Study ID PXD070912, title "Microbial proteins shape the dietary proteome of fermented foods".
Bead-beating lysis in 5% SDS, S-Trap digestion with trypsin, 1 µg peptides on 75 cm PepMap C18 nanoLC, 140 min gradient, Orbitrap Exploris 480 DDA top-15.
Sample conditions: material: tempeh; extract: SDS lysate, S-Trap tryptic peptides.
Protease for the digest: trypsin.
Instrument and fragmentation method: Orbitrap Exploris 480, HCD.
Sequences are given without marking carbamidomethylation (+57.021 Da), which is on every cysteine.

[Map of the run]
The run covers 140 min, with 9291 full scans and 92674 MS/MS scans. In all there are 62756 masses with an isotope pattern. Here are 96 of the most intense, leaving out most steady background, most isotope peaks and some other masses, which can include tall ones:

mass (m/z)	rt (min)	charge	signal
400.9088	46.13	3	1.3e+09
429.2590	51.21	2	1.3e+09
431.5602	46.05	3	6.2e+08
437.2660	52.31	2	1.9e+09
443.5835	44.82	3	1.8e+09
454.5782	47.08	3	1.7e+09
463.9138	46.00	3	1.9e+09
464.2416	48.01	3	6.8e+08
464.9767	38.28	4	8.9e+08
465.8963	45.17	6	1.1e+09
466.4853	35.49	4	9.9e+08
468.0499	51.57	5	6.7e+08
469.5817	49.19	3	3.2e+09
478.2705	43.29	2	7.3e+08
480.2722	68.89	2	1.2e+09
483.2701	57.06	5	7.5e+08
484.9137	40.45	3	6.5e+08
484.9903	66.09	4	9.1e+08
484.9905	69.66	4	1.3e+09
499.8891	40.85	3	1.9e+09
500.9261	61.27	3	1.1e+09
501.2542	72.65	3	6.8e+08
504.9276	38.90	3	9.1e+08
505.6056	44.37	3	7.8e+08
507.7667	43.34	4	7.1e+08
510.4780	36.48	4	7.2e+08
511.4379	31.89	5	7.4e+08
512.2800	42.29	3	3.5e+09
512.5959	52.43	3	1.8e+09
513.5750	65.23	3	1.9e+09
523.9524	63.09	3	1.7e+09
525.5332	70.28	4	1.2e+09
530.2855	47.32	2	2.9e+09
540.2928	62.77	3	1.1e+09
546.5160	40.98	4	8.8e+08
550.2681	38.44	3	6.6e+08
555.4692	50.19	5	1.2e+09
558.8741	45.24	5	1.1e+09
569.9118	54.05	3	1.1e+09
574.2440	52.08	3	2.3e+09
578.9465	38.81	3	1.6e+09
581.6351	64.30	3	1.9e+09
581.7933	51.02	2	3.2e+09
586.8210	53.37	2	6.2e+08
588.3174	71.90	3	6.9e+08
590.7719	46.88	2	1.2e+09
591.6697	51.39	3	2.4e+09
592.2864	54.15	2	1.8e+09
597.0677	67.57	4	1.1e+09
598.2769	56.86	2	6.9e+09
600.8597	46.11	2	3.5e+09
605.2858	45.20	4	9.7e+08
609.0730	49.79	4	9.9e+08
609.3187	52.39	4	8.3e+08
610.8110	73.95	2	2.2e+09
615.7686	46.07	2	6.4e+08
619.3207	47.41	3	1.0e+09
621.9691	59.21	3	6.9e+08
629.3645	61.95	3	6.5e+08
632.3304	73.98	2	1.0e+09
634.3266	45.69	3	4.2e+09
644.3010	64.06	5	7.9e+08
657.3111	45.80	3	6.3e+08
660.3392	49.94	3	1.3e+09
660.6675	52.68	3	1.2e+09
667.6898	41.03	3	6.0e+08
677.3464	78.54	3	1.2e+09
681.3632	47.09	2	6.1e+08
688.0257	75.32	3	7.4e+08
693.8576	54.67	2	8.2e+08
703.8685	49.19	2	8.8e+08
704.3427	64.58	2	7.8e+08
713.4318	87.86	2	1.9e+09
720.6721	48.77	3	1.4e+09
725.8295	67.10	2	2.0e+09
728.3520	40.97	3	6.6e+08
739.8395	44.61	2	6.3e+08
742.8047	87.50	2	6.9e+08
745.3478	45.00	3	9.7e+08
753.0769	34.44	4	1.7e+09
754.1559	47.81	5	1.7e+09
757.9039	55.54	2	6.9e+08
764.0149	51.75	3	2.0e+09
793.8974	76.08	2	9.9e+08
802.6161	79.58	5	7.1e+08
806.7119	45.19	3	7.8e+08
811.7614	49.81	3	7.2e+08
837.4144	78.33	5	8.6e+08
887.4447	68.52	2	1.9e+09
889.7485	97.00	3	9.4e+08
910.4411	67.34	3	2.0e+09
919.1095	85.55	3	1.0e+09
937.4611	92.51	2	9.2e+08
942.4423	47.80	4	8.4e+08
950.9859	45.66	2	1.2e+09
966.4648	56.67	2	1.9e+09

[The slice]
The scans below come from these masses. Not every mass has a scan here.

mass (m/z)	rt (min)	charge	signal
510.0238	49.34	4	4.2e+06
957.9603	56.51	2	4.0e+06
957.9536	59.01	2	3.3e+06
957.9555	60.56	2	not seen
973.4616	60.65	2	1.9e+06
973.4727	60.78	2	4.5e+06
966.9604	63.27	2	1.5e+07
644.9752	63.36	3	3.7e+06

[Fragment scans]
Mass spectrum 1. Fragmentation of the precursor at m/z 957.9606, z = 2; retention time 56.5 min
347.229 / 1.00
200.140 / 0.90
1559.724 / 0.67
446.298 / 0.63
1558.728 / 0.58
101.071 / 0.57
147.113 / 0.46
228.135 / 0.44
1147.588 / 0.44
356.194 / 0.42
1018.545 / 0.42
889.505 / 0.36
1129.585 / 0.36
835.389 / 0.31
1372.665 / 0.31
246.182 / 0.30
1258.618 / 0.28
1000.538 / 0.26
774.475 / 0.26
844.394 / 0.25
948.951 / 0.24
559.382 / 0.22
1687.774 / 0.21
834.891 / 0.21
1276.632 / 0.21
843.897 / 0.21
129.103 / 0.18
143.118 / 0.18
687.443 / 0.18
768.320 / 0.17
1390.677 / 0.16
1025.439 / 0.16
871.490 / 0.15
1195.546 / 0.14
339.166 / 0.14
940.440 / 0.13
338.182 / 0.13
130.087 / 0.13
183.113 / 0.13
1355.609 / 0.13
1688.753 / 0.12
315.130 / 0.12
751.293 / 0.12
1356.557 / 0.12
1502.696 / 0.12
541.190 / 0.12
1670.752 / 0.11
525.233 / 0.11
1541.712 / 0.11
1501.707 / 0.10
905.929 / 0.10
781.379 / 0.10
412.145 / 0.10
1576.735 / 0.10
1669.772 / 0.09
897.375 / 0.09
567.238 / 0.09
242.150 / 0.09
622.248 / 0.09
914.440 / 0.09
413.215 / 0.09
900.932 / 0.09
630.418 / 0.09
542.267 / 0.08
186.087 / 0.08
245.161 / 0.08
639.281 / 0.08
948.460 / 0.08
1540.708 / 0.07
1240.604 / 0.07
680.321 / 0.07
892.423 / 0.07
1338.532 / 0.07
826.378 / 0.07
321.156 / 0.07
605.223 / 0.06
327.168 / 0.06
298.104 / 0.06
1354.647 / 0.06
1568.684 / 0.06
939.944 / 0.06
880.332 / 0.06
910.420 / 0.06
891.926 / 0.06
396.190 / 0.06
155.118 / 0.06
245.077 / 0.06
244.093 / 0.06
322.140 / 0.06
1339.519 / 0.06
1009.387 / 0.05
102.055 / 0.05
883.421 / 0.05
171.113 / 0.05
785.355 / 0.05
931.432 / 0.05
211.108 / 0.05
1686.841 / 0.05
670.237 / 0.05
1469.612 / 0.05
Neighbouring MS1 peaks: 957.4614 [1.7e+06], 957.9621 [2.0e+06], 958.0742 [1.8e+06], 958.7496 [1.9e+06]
Labelled peaks: 147.113 y1 | 246.182 y2 | 347.229 y3 | 446.298 y4 | 559.382 y5 | 630.418 y6 | 687.443 y7 | 774.475 y8 | 889.505 y9 | 1018.545 y10 | 1147.588 y11 | 1276.632 y12 | 1502.696 y14 | 1559.724 y15 | 1687.774 y16 | 844.394 y16++ | 900.932 y17++ | 228.135 b2 | 356.194 b3 | 413.215 b4 | 542.267 b5 | 639.281 b6 | 768.320 b7 | 897.375 b8 | 1469.612 b14 | 1568.684 b15 | 129.103 y1-H2O | 130.087 y1-NH3 | 871.490 y9-H2O | 1000.538 y10-H2O | 1129.585 y11-H2O | 1258.618 y12-H2O | 1541.712 y15-H2O | 1669.772 y16-H2O | 1670.752 y16-NH3 | 835.389 y16-H2O++ | 891.926 y17-H2O++ | 892.423 y17-NH3++ | 211.108 b2-NH3 | 338.182 b3-H2O | 339.166 b3-NH3 | 396.190 b4-NH3 | 525.233 b5-NH3 | 622.248 b6-NH3 | 751.293 b7-NH3 | 880.332 b8-NH3 | 1009.387 b9-NH3 | 1338.532 b13-H2O | 200.140 a2 | 948.951 prec-H2O++ | 186.087 int. QG | 242.150 int. LQ | 245.077 int. ED | 315.130 int. QGE | 412.145 int. QGEN[Ammonia-loss] | 101.071 imm Q | 102.055 imm E
Peptide matches: {"NLQGEN[Ammonia-loss]EEEDSGAIVTVK": 0.25}

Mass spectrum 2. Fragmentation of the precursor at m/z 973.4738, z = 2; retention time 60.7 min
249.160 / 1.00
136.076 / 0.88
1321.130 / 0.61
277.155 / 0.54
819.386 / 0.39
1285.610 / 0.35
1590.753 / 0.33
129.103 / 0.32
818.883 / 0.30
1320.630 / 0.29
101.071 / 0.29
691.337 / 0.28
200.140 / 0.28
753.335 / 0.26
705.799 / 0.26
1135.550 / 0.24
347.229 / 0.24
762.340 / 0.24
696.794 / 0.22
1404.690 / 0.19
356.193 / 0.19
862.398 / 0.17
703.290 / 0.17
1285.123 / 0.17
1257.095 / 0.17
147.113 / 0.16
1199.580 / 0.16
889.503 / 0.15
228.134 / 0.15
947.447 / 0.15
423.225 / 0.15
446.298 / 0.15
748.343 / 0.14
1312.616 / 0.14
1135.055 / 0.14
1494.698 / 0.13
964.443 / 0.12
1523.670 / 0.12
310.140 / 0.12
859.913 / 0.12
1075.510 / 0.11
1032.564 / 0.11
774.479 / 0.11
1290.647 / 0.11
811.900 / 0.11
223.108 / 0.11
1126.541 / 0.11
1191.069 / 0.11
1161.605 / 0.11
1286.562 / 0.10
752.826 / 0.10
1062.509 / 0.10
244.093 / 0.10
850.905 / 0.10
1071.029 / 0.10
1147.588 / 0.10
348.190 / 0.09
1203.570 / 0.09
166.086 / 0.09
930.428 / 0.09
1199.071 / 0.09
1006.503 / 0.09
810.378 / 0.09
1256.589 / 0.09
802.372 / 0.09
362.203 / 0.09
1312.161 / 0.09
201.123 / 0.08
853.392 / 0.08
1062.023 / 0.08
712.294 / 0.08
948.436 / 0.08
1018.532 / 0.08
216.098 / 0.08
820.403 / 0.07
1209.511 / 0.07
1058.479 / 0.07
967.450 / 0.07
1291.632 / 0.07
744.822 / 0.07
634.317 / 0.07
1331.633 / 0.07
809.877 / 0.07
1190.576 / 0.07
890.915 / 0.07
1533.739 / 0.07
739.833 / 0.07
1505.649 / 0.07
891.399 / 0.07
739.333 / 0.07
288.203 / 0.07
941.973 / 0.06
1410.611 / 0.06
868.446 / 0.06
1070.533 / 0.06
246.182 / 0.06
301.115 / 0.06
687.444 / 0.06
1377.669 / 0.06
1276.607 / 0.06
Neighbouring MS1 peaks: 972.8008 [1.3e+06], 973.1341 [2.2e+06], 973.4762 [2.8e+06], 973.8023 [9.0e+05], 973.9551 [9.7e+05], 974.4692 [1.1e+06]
Labelled peaks: 147.113 y1 | 246.182 y2 | 347.229 y3 | 446.298 y4 | 687.444 y7 | 774.479 y8 | 889.503 y9 | 1032.564 y10 | 1161.605 y11 | 1290.647 y12 | 1404.690 y13 | 1533.739 y14 | 1590.753 y15 | 859.913 y16++ | 228.134 b2 | 356.193 b3 | 129.103 y1-H2O | 850.905 y16-H2O++ | 200.140 a2 | 101.071 imm Q
Peptide matches: {"NLQGENEEE[Methyl]DSGAIVTVK": 0.50, "NLQGENE[Methyl]EEDSGAIVTVK": 0.20, "NLQGENEE[Methyl]EDSGAIVTVK": 0.20}
The doubt is over which residue is modified.

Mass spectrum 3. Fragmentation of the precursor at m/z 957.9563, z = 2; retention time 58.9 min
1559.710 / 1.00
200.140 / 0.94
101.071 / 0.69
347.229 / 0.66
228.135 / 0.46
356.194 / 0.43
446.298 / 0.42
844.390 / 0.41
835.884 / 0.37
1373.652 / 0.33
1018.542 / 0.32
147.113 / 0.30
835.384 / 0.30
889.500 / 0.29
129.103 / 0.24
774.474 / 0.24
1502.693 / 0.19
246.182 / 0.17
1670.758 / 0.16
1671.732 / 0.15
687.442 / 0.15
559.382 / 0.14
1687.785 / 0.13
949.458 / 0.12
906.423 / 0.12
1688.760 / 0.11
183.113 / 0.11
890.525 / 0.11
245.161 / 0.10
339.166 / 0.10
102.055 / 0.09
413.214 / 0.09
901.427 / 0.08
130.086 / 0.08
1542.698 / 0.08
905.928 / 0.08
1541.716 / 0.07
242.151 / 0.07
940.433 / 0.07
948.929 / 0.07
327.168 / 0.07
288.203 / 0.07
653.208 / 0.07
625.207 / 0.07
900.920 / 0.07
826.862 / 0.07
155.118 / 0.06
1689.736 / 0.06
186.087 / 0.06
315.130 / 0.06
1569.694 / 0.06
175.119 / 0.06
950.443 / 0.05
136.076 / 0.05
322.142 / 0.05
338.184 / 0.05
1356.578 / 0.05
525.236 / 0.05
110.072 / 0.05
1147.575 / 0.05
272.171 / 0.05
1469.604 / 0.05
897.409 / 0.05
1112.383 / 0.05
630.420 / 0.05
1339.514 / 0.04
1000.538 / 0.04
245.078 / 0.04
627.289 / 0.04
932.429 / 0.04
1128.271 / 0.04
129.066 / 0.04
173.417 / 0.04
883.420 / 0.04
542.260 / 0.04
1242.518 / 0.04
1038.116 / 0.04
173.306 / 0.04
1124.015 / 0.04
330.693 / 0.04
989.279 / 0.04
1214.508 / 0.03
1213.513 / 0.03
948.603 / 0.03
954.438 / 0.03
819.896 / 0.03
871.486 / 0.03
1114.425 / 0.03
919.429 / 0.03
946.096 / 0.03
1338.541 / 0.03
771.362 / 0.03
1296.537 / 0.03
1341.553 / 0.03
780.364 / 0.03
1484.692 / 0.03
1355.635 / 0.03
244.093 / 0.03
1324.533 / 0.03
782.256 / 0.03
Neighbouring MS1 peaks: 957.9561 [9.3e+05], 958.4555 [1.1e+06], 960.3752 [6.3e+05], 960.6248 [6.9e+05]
Labelled peaks: 147.113 y1 | 246.182 y2 | 347.229 y3 | 446.298 y4 | 559.382 y5 | 630.420 y6 | 687.442 y7 | 774.474 y8 | 889.500 y9 | 1018.542 y10 | 1373.652 y13 | 1502.693 y14 | 1559.710 y15 | 780.364 y15++ | 844.390 y16++ | 228.135 b2 | 356.194 b3 | 413.214 b4 | 542.260 b5 | 1469.604 b14 | 129.103 y1-H2O | 130.086 y1-NH3 | 871.486 y9-H2O | 1000.538 y10-H2O | 1355.635 y13-H2O | 835.384 y16-H2O++ | 338.184 b3-H2O | 339.166 b3-NH3 | 525.236 b5-NH3 | 200.140 a2 | 129.066 int. GA | 186.087 int. QG | 242.151 int. LQ | 245.078 int. ED | 315.130 int. QGE | 101.071 imm Q | 102.055 imm E | 835.884 y16-H2O++ 13C
Peptide matches: {"NLQGEN[Ammonia-loss]EEEDSGAIVTVK": 0.75}

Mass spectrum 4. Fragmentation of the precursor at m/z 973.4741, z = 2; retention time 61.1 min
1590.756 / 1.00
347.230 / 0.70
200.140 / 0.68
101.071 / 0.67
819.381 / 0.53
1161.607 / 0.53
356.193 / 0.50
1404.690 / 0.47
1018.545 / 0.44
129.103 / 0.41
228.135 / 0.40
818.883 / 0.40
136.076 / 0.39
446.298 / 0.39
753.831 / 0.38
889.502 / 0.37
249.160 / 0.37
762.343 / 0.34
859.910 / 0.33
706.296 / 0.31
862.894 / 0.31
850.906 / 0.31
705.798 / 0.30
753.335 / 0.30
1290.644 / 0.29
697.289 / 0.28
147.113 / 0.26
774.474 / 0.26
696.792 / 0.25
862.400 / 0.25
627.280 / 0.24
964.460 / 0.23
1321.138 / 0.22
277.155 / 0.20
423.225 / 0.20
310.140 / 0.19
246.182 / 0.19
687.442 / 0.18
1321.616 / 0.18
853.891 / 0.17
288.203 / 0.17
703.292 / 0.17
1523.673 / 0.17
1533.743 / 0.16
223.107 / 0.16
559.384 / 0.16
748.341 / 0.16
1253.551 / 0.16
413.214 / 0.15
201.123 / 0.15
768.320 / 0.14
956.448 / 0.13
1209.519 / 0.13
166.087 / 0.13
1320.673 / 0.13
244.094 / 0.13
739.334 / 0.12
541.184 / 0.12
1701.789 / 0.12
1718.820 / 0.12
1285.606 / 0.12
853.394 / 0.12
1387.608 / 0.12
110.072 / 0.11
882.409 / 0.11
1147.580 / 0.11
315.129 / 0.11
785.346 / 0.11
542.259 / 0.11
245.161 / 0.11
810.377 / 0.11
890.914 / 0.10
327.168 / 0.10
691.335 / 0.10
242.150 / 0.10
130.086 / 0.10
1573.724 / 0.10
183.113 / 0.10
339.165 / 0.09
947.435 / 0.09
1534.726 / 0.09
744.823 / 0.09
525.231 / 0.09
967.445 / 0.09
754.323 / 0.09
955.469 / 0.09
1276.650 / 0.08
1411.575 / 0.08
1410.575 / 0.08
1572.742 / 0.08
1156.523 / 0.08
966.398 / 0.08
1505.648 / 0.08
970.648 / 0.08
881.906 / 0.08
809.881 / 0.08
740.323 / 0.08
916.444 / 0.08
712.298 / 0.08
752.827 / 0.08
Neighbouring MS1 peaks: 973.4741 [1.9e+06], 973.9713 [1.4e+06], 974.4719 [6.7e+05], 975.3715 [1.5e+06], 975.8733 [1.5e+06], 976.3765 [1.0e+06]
Labelled peaks: 147.113 y1 | 246.182 y2 | 347.230 y3 | 446.298 y4 | 559.384 y5 | 687.442 y7 | 774.474 y8 | 889.502 y9 | 1018.545 y10 | 1161.607 y11 | 1290.644 y12 | 1404.690 y13 | 1533.743 y14 | 1590.756 y15 | 1718.820 y16 | 859.910 y16++ | 916.444 y17++ | 228.135 b2 | 356.193 b3 | 413.214 b4 | 542.259 b5 | 785.346 b7 | 129.103 y1-H2O | 130.086 y1-NH3 | 1572.742 y15-H2O | 1573.724 y15-NH3 | 1701.789 y16-NH3 | 850.906 y16-H2O++ | 339.165 b3-NH3 | 525.231 b5-NH3 | 768.320 b7-NH3 | 200.140 a2 | 964.460 prec-H2O++ | 183.113 int. VT-H2O | 201.123 int. VT | 242.150 int. LQ | 244.094 int. EN | 315.129 int. QGE | 101.071 imm Q
Peptide matches: {"NLQGENEE[Methyl]EDSGAIVTVK": 0.90}

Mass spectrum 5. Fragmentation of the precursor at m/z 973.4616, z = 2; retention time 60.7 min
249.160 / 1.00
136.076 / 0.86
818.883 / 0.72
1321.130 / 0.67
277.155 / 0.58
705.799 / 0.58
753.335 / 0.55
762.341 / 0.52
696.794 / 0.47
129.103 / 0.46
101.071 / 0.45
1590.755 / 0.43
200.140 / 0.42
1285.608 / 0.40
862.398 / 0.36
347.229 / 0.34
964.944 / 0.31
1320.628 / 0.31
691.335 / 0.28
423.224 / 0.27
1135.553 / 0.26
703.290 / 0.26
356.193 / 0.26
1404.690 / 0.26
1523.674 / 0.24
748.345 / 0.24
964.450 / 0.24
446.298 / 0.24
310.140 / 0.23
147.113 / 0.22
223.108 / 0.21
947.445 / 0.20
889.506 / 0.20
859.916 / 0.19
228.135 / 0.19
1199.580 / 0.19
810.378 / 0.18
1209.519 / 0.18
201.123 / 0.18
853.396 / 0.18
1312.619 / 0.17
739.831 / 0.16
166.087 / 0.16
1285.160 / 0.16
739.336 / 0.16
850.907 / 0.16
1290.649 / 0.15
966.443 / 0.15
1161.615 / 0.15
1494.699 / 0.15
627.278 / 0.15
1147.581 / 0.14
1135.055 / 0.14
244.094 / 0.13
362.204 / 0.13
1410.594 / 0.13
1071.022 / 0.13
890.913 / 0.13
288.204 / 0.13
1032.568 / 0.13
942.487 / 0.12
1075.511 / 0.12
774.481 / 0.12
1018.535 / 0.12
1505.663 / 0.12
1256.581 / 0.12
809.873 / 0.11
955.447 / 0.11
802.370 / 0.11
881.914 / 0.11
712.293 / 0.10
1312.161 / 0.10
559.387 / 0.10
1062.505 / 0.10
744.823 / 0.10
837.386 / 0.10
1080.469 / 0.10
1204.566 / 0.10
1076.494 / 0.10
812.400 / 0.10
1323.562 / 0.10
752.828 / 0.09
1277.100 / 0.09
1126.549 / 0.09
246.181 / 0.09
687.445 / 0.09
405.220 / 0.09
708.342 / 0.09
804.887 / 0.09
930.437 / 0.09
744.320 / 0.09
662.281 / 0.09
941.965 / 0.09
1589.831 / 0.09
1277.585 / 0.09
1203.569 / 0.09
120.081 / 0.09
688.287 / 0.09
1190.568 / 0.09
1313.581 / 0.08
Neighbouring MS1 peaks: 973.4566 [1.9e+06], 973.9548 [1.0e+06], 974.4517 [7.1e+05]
Same precursor as scan 4 and at about the same time. A modification may sit on another residue here, which would move the fragments between the two sites. Recurring here: scan 4's y7, y8, y9, y11, y12, y13, y15 and y16++.
Labelled peaks: 147.113 y1 | 246.181 y2 | 347.229 y3 | 446.298 y4 | 559.387 y5 | 687.445 y7 | 774.481 y8 | 889.506 y9 | 1032.568 y10 | 1161.615 y11 | 1290.649 y12 | 1404.690 y13 | 1590.755 y15 | 859.916 y16++ | 228.135 b2 | 356.193 b3 | 129.103 y1-H2O | 850.907 y16-H2O++ | 200.140 a2 | 964.450 prec-H2O++ | 964.944 prec-NH3++ | 101.071 imm Q
Peptide matches: {"NLQGENEEE[Methyl]DSGAIVTVK": 0.55, "NLQGENE[Methyl]EEDSGAIVTVK": 0.15, "NLQGENEE[Methyl]EDSGAIVTVK": 0.15}
The doubt is over which residue is modified.

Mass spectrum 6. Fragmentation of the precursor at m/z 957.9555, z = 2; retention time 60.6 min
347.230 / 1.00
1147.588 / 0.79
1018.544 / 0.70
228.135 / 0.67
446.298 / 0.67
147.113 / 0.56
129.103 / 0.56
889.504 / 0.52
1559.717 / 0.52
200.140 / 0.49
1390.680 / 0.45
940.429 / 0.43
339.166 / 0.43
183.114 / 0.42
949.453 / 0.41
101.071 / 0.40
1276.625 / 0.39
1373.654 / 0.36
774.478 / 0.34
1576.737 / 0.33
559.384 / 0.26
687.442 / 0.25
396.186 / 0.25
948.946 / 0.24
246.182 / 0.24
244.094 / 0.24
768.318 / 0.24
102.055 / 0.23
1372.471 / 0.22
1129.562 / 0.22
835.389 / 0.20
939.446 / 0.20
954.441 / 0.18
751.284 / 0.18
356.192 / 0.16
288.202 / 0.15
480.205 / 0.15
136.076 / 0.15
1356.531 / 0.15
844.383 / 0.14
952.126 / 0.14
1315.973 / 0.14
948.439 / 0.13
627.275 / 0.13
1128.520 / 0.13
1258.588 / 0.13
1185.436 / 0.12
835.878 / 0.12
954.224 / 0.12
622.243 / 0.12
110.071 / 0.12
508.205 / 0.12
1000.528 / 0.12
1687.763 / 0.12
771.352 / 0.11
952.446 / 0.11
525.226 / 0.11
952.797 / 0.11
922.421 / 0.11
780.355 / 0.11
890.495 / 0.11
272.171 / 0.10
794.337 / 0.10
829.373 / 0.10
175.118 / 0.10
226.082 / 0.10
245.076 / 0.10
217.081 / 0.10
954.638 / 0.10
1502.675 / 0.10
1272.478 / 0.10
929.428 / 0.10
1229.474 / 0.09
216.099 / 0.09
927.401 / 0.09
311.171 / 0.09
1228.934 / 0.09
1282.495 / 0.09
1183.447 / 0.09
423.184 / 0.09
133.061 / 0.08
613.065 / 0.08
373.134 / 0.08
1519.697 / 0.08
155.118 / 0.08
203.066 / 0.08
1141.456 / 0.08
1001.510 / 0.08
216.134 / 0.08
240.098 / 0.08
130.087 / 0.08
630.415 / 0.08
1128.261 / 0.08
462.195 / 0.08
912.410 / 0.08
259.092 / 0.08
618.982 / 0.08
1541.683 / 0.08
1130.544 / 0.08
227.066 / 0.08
Labelled peaks: 147.113 y1 | 246.182 y2 | 347.230 y3 | 446.298 y4 | 559.384 y5 | 630.415 y6 | 687.442 y7 | 774.478 y8 | 889.504 y9 | 1018.544 y10 | 1147.588 y11 | 1276.625 y12 | 1373.654 y13 | 1502.675 y14 | 1559.717 y15 | 780.355 y15++ | 1687.763 y16 | 844.383 y16++ | 228.135 b2 | 356.192 b3 | 768.318 b7 | 1356.531 b13 | 129.103 y1-H2O | 130.087 y1-NH3 | 1000.528 y10-H2O | 1001.510 y10-NH3 | 1129.562 y11-H2O | 1130.544 y11-NH3 | 1541.683 y15-H2O | 771.352 y15-H2O++ | 835.389 y16-H2O++ | 835.878 y16-NH3++ | 339.166 b3-NH3 | 396.186 b4-NH3 | 525.226 b5-NH3 | 622.243 b6-NH3 | 751.284 b7-NH3 | 200.140 a2 | 948.946 prec-H2O++ | 949.453 prec-NH3++ | 203.066 int. DS | 216.099 int. SGA | 217.081 int. ED-CO | 227.066 int. EN[Ammonia-loss] | 245.076 int. ED | 259.092 int. EE | 101.071 imm Q | 102.055 imm E
Peptide matches: {"NLQGEN[Ammonia-loss]EEEDSGAIVTVK": 0.40, "NLQ[Ammonia-loss]GENEEEDSGAIVTVK": 0.20}
The doubt is over which residue is modified.

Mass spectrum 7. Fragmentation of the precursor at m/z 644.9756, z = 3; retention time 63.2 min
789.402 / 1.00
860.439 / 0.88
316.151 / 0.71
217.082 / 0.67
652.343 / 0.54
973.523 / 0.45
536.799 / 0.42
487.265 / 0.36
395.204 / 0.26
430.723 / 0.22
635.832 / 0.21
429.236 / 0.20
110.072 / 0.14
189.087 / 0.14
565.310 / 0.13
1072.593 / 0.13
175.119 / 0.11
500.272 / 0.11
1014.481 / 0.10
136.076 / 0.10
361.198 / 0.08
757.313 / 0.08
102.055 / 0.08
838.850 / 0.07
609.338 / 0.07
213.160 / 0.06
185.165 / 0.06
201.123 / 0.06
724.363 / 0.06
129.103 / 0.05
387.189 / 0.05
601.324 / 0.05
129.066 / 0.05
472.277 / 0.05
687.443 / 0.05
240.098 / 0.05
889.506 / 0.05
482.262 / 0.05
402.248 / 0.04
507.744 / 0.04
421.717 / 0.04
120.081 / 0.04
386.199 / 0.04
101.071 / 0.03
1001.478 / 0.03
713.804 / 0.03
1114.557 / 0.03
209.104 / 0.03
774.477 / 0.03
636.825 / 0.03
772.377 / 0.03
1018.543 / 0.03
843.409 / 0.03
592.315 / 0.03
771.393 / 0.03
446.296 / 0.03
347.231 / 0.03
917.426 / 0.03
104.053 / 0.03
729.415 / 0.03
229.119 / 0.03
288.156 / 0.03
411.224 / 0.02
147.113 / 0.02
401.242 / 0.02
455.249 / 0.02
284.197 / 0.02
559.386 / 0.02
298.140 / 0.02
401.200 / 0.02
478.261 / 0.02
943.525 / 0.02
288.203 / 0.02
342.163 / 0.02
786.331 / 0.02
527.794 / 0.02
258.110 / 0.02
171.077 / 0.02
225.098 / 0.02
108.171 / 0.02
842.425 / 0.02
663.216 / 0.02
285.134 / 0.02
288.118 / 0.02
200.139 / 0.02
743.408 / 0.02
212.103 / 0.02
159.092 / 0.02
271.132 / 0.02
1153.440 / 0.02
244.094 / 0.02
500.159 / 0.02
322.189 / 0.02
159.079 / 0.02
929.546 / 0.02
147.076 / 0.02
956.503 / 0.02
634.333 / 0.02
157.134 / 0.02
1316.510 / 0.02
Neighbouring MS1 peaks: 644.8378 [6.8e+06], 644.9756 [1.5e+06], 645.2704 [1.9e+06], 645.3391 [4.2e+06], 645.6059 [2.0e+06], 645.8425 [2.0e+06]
Compared with scan 4, the neutral mass is about 13.03 Da lighter. Shared peaks include that scan's y1, y3, y4, y5, y7, y8, y9 and y10.
Labelled peaks: 147.113 y1 | 347.231 y3 | 446.296 y4 | 559.386 y5 | 687.443 y7 | 774.477 y8 | 889.506 y9 | 1018.543 y10 | 229.119 b2 | 786.331 b7 | 129.103 y1-H2O | 201.123 a2 | 101.071 imm Q | 102.055 imm E
Peptide matches: {"N[Deamidated]LQGENEEEDSGAIVTVK": 0.65, "NLQGEN[Deamidated]EEEDSGAIVTVK": 0.20}
The doubt is over which residue is modified.

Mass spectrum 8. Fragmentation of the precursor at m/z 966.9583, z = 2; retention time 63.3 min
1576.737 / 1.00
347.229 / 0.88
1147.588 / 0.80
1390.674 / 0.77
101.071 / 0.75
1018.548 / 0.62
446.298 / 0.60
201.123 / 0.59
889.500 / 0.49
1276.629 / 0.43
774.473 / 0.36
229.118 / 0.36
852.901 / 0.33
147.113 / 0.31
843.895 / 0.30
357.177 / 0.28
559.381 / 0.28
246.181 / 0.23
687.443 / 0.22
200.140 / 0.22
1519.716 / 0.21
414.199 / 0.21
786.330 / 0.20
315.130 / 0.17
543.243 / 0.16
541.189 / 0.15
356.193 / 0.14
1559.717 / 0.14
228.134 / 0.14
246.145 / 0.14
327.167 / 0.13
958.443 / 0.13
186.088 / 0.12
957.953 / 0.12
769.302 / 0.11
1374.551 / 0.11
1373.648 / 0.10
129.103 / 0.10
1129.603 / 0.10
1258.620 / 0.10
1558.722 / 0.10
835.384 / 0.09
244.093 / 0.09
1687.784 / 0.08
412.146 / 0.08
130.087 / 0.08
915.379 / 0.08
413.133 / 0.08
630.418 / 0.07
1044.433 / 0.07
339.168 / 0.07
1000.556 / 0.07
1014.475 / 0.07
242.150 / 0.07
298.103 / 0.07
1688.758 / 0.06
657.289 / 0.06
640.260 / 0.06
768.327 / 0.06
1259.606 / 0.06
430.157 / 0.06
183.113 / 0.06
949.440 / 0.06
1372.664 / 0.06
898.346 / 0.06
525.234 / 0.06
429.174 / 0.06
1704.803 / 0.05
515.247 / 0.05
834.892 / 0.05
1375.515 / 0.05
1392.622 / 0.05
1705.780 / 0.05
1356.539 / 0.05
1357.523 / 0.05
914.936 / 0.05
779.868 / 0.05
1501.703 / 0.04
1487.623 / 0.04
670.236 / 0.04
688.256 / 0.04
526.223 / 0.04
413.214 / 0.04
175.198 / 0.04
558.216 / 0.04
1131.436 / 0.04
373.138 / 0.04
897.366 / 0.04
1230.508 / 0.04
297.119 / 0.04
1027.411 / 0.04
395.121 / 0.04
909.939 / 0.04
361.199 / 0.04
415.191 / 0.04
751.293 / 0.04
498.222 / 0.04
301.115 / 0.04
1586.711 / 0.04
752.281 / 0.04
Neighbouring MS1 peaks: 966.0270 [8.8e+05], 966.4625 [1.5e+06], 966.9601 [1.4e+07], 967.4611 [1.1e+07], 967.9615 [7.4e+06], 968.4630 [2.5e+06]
Against scan 4, the neutral mass is about 13.03 Da lighter. Recurring here: that scan's y2, y3, y4, y5, y7, y8, y9 and y10.
Labelled peaks: 147.113 y1 | 246.181 y2 | 347.229 y3 | 446.298 y4 | 559.381 y5 | 630.418 y6 | 687.443 y7 | 774.473 y8 | 889.500 y9 | 1018.548 y10 | 1147.588 y11 | 1276.629 y12 | 1390.674 y13 | 1519.716 y14 | 1576.737 y15 | 1704.803 y16 | 852.901 y16++ | 229.118 b2 | 357.177 b3 | 414.199 b4 | 543.243 b5 | 657.289 b6 | 786.330 b7 | 915.379 b8 | 1487.623 b14 | 129.103 y1-H2O | 130.087 y1-NH3 | 1258.620 y12-H2O | 1259.606 y12-NH3 | 1372.664 y13-H2O | 1373.648 y13-NH3 | 1501.703 y14-H2O | 1558.722 y15-H2O | 1559.717 y15-NH3 | 779.868 y15-H2O++ | 1687.784 y16-NH3 | 843.895 y16-H2O++ | 339.168 b3-H2O | 525.234 b5-H2O | 640.260 b6-NH3 | 769.302 b7-NH3 | 897.366 b8-H2O | 898.346 b8-NH3 | 201.123 a2 | 515.247 a5 | 957.953 prec-H2O++ | 958.443 prec-NH3++ | 186.088 int. QG | 242.150 int. LQ | 244.093 int. EN | 297.119 int. QGE-H2O | 301.115 int. GEN | 315.130 int. QGE | 373.138 int. ENE | 429.174 int. QGEN | 430.157 int. GENE | 101.071 imm Q
Peptide matches: {"N[Deamidated]LQGENEEEDSGAIVTVK": 0.85, "NLQ[Deamidated]GENEEEDSGAIVTVK": 0.10}
The doubt is over which residue is modified.

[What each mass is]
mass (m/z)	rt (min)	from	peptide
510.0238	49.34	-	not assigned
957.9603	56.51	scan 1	NLQGEN[Ammonia-loss]EEEDSGAIVTVK (only a guess)
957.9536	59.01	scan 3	NLQGEN[Ammonia-loss]EEEDSGAIVTVK (uncertain)
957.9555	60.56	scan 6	NLQGEN[Ammonia-loss]EEEDSGAIVTVK (only a guess)
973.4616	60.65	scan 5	NLQGENEEE[Methyl]DSGAIVTVK (site uncertain)
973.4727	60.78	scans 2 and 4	NLQGENEE[Methyl]EDSGAIVTVK
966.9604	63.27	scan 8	N[Deamidated]LQGENEEEDSGAIVTVK (site uncertain)
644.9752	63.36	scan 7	N[Deamidated]LQGENEEEDSGAIVTVK (site uncertain)